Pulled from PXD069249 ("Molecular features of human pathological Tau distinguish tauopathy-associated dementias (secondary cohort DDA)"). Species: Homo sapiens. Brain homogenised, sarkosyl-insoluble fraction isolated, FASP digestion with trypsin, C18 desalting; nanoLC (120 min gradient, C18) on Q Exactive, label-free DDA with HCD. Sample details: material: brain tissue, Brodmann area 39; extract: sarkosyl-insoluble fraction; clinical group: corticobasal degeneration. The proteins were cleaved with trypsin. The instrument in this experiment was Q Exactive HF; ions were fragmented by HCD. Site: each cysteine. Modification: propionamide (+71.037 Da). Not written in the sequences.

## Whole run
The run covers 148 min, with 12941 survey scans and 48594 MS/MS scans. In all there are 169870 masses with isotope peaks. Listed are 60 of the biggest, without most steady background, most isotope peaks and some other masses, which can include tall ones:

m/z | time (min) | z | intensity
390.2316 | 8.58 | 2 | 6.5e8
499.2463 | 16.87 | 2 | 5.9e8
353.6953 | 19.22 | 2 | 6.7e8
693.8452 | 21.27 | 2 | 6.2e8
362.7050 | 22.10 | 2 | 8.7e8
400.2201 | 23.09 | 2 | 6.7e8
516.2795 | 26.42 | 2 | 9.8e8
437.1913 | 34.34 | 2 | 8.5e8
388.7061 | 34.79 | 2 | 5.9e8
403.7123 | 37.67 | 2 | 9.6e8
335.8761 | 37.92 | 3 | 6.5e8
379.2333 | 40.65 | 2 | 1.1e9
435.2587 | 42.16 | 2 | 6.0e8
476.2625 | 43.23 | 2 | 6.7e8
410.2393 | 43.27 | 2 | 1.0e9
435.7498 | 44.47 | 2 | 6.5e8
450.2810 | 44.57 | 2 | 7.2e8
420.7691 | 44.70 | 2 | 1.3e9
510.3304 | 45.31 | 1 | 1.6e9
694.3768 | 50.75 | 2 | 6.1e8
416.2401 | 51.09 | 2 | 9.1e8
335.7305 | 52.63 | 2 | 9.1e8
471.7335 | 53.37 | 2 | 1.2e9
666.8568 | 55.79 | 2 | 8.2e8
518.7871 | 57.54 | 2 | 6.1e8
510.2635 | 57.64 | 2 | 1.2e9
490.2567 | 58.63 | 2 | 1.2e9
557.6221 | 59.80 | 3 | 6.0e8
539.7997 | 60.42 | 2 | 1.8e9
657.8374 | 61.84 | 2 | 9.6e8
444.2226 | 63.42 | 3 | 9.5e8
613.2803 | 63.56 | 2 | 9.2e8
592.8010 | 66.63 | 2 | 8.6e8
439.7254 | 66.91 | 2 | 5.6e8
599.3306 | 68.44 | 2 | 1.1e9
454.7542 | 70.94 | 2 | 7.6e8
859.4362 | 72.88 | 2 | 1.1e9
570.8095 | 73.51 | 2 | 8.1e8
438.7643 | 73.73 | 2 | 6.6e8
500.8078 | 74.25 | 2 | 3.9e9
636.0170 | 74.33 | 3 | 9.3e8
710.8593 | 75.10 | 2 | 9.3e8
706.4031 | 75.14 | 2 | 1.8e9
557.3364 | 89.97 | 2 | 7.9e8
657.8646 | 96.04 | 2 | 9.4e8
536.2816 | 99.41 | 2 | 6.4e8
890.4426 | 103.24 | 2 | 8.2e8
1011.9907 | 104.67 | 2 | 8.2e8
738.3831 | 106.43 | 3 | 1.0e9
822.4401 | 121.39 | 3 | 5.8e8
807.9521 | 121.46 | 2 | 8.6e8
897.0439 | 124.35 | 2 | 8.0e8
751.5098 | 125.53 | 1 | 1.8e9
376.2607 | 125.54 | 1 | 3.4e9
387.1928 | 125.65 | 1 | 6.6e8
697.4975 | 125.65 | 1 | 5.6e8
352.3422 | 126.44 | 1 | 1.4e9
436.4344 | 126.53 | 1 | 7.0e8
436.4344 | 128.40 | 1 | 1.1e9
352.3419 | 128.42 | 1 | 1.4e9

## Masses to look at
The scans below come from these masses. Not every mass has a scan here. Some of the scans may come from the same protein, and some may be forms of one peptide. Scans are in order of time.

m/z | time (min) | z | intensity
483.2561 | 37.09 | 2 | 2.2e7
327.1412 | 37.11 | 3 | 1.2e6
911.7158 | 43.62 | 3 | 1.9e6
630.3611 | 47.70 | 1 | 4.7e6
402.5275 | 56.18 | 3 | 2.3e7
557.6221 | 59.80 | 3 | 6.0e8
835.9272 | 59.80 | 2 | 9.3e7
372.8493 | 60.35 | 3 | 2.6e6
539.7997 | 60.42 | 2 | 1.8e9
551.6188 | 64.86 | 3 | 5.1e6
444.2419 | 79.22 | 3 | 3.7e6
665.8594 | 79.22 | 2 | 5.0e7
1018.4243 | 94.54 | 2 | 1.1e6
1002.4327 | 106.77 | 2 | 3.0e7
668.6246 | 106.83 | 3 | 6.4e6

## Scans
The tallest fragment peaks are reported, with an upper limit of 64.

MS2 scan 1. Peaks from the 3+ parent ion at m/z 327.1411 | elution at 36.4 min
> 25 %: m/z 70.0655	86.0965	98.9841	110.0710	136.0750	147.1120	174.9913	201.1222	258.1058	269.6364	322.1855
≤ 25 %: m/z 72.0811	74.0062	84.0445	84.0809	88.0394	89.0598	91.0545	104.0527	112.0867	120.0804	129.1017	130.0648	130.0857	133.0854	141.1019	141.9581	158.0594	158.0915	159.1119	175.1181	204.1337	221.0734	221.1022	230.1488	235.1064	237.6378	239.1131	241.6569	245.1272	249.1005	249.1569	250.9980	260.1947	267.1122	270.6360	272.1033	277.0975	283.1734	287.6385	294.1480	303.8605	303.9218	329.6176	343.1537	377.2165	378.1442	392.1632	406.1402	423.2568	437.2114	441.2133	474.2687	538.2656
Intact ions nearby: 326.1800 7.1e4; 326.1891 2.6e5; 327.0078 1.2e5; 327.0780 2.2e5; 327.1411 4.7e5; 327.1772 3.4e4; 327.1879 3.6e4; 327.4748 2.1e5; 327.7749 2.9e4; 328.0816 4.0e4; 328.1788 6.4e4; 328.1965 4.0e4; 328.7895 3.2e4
Assignment: M[Oxidation]FE[Dehydrated]HDFR
Certainty: 90%
From: Versican core protein (VCAN, P13611)
Peak assignments:
m/z 110.07: imm. H
m/z 322.19: y2
m/z 175.12: y1
m/z 120.08: imm. F
m/z 343.15: y5++
m/z 437.21: y3
m/z 406.14: b3
m/z 277.10: b2-H2O
m/z 272.10: b4++
m/z 287.64: y4++
m/z 104.05: imm. M
m/z 88.04: imm. D
m/z 378.14: a3
m/z 112.09: imm. R-NH3
m/z 267.11: a2
m/z 158.09: y1-NH3
m/z 329.62: b5++

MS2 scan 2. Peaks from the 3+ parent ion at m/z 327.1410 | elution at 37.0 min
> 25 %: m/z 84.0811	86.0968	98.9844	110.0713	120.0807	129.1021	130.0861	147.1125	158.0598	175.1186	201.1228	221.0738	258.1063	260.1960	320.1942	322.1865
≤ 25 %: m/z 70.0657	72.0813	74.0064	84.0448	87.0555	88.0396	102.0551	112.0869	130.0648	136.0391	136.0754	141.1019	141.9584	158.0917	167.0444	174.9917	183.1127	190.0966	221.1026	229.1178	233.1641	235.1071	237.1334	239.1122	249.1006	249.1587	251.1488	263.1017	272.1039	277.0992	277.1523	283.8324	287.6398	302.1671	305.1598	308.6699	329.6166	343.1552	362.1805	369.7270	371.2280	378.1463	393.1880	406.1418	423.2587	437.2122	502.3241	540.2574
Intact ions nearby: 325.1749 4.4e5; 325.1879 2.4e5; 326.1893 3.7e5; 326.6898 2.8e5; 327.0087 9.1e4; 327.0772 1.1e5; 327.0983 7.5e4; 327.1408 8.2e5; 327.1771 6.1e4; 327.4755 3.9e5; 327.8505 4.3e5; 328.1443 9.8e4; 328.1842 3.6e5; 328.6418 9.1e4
Same precursor as scan 1. Shared peaks include scan 1's b3, b4++, b5++, y1, y2, y3, y4++ and y5++.
Assignment: M[Oxidation]FE[Dehydrated]HDFR
Certainty: 90%
From: Versican core protein (VCAN, P13611)
Peak assignments:
m/z 110.07: imm. H
m/z 322.19: y2
m/z 120.08: imm. F
m/z 175.12: y1
m/z 437.21: y3
m/z 343.16: y5++
m/z 406.14: b3
m/z 287.64: y4++
m/z 263.10: b4-H2O++
m/z 88.04: imm. D
m/z 272.10: b4++
m/z 277.10: b2-H2O
m/z 378.15: a3
m/z 112.09: imm. R-NH3
m/z 305.16: y2-NH3
m/z 158.09: y1-NH3
m/z 329.62: b5++

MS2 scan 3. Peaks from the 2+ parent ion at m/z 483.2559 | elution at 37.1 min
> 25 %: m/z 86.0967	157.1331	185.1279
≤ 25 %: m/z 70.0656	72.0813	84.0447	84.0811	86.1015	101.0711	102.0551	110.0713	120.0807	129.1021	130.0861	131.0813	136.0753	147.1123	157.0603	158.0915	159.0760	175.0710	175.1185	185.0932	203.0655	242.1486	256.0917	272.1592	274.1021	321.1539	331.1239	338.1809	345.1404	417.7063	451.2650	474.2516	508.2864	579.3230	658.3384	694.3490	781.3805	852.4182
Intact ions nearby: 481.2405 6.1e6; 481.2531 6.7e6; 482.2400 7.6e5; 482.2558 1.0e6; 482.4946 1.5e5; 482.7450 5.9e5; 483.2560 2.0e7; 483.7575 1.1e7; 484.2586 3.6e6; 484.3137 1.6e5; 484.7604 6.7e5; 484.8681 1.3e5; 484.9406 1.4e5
Assignment: LASDAGLYR
Certainty: 99%
From: Versican core protein (VCAN, P13611)
Peak assignments:
m/z 86.10: imm. L/I
m/z 157.13: a2
m/z 185.13: b2
m/z 579.32: y5
m/z 781.38: y7
m/z 508.29: y4
m/z 175.12: y1
m/z 136.08: imm. Y
m/z 694.35: y6
m/z 852.42: y8
m/z 321.15: y2-NH3
m/z 203.07: SD internal
m/z 338.18: y2
m/z 159.08: AS internal
m/z 274.10: ASD internal
m/z 256.09: ASD-H2O internal
m/z 175.07: SD-CO internal
m/z 451.27: y3
m/z 131.08: AS-CO internal
m/z 272.16: b3
m/z 417.71: y8-H2O++
m/z 331.12: SDAG internal
m/z 158.09: y1-NH3
m/z 242.15: AGL internal
m/z 474.25: prec-H2O++
m/z 345.14: ASDA internal

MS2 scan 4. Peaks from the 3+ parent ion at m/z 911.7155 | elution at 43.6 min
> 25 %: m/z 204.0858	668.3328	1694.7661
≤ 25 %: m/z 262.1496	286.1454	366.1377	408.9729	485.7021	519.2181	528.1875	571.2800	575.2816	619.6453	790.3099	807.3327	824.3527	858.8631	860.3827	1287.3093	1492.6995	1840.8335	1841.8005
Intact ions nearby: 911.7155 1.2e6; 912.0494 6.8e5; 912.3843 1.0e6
Assignment: no peptide assigned

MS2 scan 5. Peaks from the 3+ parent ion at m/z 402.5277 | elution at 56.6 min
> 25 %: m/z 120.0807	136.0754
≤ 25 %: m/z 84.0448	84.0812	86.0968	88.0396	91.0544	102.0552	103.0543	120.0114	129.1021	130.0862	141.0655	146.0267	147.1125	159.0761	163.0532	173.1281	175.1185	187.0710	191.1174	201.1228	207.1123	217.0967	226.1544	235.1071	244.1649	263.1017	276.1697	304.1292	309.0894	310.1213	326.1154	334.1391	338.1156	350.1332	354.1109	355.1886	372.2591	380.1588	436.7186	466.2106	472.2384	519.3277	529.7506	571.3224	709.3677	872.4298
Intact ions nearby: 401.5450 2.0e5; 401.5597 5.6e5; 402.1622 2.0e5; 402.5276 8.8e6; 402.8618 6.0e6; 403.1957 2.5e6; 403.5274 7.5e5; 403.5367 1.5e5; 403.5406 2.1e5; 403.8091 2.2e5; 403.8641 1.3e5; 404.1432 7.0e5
Assignment: no reliable match

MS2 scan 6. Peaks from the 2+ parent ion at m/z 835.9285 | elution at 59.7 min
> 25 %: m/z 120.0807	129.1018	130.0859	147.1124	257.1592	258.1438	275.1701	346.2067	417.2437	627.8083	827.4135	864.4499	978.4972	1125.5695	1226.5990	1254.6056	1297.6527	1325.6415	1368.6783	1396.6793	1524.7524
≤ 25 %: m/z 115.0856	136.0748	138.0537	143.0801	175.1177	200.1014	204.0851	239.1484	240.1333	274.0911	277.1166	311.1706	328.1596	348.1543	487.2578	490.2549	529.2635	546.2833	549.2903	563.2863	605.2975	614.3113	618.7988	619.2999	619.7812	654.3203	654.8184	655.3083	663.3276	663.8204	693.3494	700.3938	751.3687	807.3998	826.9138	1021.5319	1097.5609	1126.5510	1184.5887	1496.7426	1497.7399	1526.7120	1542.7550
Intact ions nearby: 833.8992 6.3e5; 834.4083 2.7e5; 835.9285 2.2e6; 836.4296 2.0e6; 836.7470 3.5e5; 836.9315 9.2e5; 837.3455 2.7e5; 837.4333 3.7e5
Assignment: AATSRYTLNFEAAQK
Certainty: 99%
From: Versican core protein (VCAN, P13611)
Peak assignments:
m/z 1396.68: b13
m/z 1254.61: b11
m/z 978.50: b9
m/z 258.14: y2-NH3
m/z 417.24: y4
m/z 827.41: prec-NH3++
m/z 1325.64: b12
m/z 346.21: y3
m/z 1368.68: a13
m/z 1125.57: b10
m/z 129.10: y1-H2O
m/z 257.16: y2-H2O
m/z 147.11: y1
m/z 1524.75: b14
m/z 627.81: b11++
m/z 275.17: y2
m/z 130.09: y1-NH3
m/z 120.08: imm. F
m/z 864.45: b8
m/z 1297.65: a12
m/z 619.30: b11-NH3++
m/z 563.29: b10++
m/z 487.26: b5
m/z 546.28: y5
m/z 200.10: AQ internal
m/z 143.08: b2
m/z 663.33: b12++
m/z 654.82: b12-NH3++
m/z 751.37: b7
m/z 1497.74: a14 M+1
m/z 826.91: prec-H2O++
m/z 1184.59: y10
m/z 693.35: y6
m/z 1496.74: a14
m/z 654.32: b12-H2O++
m/z 277.12: FE internal
m/z 115.09: a2
m/z 807.40: y7
m/z 136.07: imm. Y
m/z 1021.53: y9
m/z 618.80: b11-H2O++
m/z 348.15: FEA internal
m/z 529.26: y5-NH3

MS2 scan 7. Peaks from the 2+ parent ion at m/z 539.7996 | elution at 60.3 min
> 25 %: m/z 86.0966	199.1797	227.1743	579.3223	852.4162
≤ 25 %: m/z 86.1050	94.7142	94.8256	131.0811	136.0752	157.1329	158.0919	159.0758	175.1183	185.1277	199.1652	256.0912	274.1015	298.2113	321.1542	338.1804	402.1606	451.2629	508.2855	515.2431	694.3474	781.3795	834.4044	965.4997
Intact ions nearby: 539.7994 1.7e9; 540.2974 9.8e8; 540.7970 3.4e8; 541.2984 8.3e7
Against scan 3, this peptide measures about 113.09 Da heavier. Shared peaks include that scan's y1, y2, y3, y4, y5, y6, y7 and y8. Shifted by that mass: scan 3's b2 to 298.21 (b3 here).
Assignment: LLASDAGLYR
Certainty: 99%
From: Versican core protein (VCAN, P13611)
Peak assignments:
m/z 86.10: imm. L/I
m/z 199.18: a2
m/z 852.42: y8
m/z 227.17: b2
m/z 579.32: y5
m/z 781.38: y7
m/z 508.29: y4
m/z 175.12: y1
m/z 694.35: y6
m/z 965.50: y9
m/z 321.15: y2-NH3
m/z 157.13: LA-CO internal
m/z 185.13: LA internal
m/z 298.21: b3
m/z 159.08: AS internal
m/z 338.18: y2
m/z 834.40: y8-H2O
m/z 274.10: ASD internal
m/z 136.08: imm. Y
m/z 131.08: AS-CO internal
m/z 158.09: y1-NH3
m/z 256.09: ASD-H2O internal
m/z 451.26: y3

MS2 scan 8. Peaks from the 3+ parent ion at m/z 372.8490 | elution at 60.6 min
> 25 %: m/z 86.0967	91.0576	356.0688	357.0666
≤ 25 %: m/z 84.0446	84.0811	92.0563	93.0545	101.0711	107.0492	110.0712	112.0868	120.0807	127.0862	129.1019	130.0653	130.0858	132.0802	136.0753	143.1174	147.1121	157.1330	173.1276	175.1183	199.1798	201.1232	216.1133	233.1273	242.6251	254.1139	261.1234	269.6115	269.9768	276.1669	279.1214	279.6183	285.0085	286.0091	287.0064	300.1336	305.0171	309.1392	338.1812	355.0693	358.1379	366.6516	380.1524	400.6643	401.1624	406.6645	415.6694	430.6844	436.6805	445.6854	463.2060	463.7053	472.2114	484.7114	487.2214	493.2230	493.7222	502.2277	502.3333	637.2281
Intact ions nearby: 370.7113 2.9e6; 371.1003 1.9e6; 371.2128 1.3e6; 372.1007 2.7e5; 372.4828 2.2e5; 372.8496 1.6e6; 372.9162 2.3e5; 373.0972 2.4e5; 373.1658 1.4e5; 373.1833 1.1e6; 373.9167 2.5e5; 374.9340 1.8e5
Assignment: LLASDAGLYR and a calcium ion in place of two protons (+37.947 Da), position not fixed by the fragments
Certainty: 50%
From: Versican core protein (VCAN, P13611), if the peptide is right
Peak assignments:
m/z 86.10: imm. L/I
m/z 502.23: y9++
m/z 136.08: imm. Y
m/z 445.69: y8++
m/z 175.12: y1
m/z 199.18: a2
m/z 436.68: y8-H2O++
m/z 493.72: y9-H2O++ M+1
m/z 493.22: y9-H2O++
m/z 401.16: y7-H2O++
m/z 358.14: y6-NH3++
m/z 112.09: imm. R-NH3
m/z 338.18: y2
m/z 366.65: y6++

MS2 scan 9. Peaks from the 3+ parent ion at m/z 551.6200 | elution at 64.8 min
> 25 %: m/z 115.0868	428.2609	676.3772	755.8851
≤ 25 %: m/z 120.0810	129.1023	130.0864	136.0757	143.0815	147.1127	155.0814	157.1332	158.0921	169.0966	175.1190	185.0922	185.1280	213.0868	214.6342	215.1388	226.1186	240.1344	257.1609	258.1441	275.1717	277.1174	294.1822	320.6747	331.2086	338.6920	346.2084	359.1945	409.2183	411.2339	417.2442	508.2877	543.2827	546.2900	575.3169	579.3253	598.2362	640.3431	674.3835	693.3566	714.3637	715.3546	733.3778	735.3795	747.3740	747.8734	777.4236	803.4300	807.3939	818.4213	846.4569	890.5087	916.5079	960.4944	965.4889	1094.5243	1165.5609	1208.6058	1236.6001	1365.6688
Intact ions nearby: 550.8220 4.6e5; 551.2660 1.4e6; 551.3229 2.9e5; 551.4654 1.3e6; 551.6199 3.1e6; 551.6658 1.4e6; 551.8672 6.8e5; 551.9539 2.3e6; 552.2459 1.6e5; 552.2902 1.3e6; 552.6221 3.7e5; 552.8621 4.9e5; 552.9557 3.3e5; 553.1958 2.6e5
Compared with scan 6, the neutral mass is about 18.00 Da lighter. Shared peaks include that scan's b2, y1, y2, y3, y4, y5, y6 and y7. Moved by the same mass: scan 6's b9 to 960.49, b11 to 1236.60.
Assignment: AAT[Dehydrated]SRYTLNFEAAQK
Certainty: 60%
Could also be: AATS[Dehydrated]RYTLNFEAAQK (confidence 15%); AATSRYT[Dehydrated]LNFEAAQK (confidence 15%)
The doubt is over which residue is modified.
From: Versican core protein (VCAN, P13611)
Peak assignments, assuming the first:
m/z 755.89: y13++
m/z 115.09: a2
m/z 129.10: y1-H2O
m/z 120.08: imm. F
m/z 143.08: b2
m/z 258.14: y2-NH3
m/z 417.24: y4
m/z 147.11: y1
m/z 747.87: y13-NH3++ M+1
m/z 747.37: y13-NH3++
m/z 226.12: b3
m/z 693.36: y6
m/z 714.36: y12++
m/z 807.39: y7
m/z 136.08: imm. Y
m/z 546.29: y5
m/z 1236.60: b11
m/z 346.21: y3
m/z 257.16: y2-H2O
m/z 130.09: y1-NH3
m/z 715.35: b7-H2O
m/z 275.17: y2
m/z 960.49: b9
m/z 1208.61: a11

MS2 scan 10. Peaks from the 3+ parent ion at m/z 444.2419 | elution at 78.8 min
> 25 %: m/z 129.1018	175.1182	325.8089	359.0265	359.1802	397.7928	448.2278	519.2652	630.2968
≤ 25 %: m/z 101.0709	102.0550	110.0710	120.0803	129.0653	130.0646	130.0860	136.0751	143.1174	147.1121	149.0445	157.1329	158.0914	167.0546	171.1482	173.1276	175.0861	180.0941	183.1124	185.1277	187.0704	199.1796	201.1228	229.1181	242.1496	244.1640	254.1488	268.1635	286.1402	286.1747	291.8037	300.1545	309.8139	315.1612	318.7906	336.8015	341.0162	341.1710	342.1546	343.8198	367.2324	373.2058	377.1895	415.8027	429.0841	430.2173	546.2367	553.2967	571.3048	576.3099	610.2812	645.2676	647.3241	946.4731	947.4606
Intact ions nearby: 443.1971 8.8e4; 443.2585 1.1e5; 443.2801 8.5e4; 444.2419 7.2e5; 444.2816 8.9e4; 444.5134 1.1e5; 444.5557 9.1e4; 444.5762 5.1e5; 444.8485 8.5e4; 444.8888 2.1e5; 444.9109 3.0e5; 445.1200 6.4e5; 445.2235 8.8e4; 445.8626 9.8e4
Assignment: LATVGELQAAW[Oxidation]R
Certainty: 90%
From: Versican core protein (VCAN, P13611)
Peak assignments:
m/z 519.27: y4
m/z 175.12: y1
m/z 359.18: y2-H2O
m/z 448.23: y3
m/z 630.30: y5-NH3
m/z 101.07: imm. Q
m/z 157.13: a2
m/z 647.32: y5
m/z 185.13: b2
m/z 553.30: b6-H2O
m/z 377.19: y2
m/z 946.47: y8
m/z 102.06: imm. E
m/z 158.09: y1-NH3
m/z 268.16: b3-H2O
m/z 286.14: VGE internal
m/z 571.30: b6
m/z 430.22: y3-H2O
m/z 300.15: GEL internal
m/z 367.23: b4-H2O
m/z 286.17: b3

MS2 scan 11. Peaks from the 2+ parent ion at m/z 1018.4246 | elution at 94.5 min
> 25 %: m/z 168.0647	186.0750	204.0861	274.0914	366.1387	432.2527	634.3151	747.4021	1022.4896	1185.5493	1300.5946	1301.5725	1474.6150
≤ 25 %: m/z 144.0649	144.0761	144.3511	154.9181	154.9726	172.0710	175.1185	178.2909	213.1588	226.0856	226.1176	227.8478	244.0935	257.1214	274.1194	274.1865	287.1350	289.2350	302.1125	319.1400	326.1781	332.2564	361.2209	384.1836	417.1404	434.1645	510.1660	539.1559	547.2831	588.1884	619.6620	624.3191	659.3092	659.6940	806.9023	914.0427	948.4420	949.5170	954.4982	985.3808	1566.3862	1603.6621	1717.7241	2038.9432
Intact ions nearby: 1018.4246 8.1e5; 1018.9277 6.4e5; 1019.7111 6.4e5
Assignment: NGFDQCDYGW[Dioxidation]LSDASVR
Certainty: 90%
From: Versican core protein (VCAN, P13611)
Peak assignments:
m/z 1022.49: y9
m/z 1185.55: y10
m/z 432.25: y4
m/z 1474.62: y12
m/z 1300.59: y11
m/z 634.32: y6
m/z 747.40: y7
m/z 172.07: b2
m/z 319.14: b3
m/z 361.22: y3
m/z 948.44: y8-NH3
m/z 1717.72: y14
m/z 175.12: y1
m/z 547.28: y5
m/z 417.14: b4-NH3
m/z 434.16: b4
m/z 244.09: DQ internal
m/z 274.19: y2
m/z 302.11: b3-NH3
m/z 510.17: CDYG internal
m/z 144.08: a2

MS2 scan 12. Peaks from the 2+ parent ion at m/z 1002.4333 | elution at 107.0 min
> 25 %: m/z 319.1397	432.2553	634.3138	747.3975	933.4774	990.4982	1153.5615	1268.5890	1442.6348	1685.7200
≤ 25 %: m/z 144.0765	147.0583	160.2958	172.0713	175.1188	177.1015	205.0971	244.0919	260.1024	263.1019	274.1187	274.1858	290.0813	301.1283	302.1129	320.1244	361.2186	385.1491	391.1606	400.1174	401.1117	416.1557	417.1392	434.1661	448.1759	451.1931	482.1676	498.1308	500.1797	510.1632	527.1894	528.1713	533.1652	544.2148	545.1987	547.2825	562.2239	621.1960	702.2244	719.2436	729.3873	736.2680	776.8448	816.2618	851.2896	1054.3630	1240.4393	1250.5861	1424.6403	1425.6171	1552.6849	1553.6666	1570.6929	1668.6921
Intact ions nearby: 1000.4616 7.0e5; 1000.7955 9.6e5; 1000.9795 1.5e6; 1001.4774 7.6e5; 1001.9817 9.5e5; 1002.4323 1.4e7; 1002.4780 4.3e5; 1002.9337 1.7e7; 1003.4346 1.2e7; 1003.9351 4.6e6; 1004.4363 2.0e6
Compared with scan 11, this peptide measures about 31.98 Da lighter. Shared peaks include scan 11's b4, y1, y2, y3, y4, y5, y6 and y7. Moved by the same mass: scan 11's y9 to 990.50, y10 to 1153.56, y11 to 1268.59, y12 to 1442.63, y14 to 1685.72.
Assignment: NGFDQCDYGWLSDASVR
Certainty: 99%
From: Versican core protein (VCAN, P13611)
Peak assignments:
m/z 990.50: y9
m/z 1153.56: y10
m/z 747.40: y7
m/z 1442.63: y12
m/z 634.31: y6
m/z 1268.59: y11
m/z 432.26: y4
m/z 933.48: y8
m/z 1685.72: y14
m/z 319.14: b3
m/z 172.07: b2
m/z 547.28: y5
m/z 175.12: y1
m/z 1570.69: y13
m/z 361.22: y3
m/z 434.17: b4
m/z 1553.67: y13-NH3
m/z 302.11: b3-NH3
m/z 417.14: b4-NH3
m/z 244.09: DQ internal
m/z 545.20: b5-NH3
m/z 274.19: y2
m/z 416.16: b4-H2O
m/z 776.84: y13-H2O++
m/z 562.22: b5
m/z 719.24: b6-NH3
m/z 851.29: b7
m/z 144.08: a2
m/z 1552.68: y13-H2O
m/z 301.13: b3-H2O
m/z 533.17: DQCD internal
m/z 290.08: CD internal
m/z 1668.69: y14-NH3
m/z 1250.59: y11-H2O
m/z 320.12: GFD internal
m/z 391.16: FDQ internal
m/z 544.21: b5-H2O
m/z 205.10: GF internal
m/z 177.10: GF-CO internal
m/z 263.10: FD internal
m/z 1425.62: y12-NH3
m/z 1240.44: b10-NH3
m/z 729.39: y7-H2O
m/z 1054.36: b9-NH3
m/z 736.27: b6
m/z 510.16: CDYG internal

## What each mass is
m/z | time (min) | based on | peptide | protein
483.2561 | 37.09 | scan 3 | LASDAGLYR | VCAN
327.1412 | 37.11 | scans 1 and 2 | M[Oxidation]FE[Dehydrated]HDFR | VCAN
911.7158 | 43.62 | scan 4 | no label | -
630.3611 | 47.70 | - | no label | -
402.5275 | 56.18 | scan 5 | no label | -
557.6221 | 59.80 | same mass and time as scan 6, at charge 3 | AATSRYTLNFEAAQK | VCAN
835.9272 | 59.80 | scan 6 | AATSRYTLNFEAAQK | VCAN
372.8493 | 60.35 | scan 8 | LLASDAGLYR plus a calcium ion in place of two protons (+37.947 Da), site not determined (uncertain) | VCAN, if the peptide is right
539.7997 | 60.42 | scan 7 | LLASDAGLYR | VCAN
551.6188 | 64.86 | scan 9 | AAT[Dehydrated]SRYTLNFEAAQK (site uncertain) | VCAN
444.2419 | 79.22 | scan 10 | LATVGELQAAW[Oxidation]R | VCAN
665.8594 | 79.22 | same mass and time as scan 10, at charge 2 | LATVGELQAAW[Oxidation]R | VCAN
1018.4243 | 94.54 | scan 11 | NGFDQCDYGW[Dioxidation]LSDASVR | VCAN
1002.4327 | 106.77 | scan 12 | NGFDQCDYGWLSDASVR | VCAN
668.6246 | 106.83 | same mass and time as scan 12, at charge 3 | NGFDQCDYGWLSDASVR | VCAN

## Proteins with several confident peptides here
- Scans 1, 2, 3, 6, 7, 9, 10, 11 and 12: 6 peptides of Versican core protein (VCAN, P13611). These scans cover residues 120-129, 156-170, 277-305 and 3232-3238 of its 3396 residues. Scan 8 may belong here too.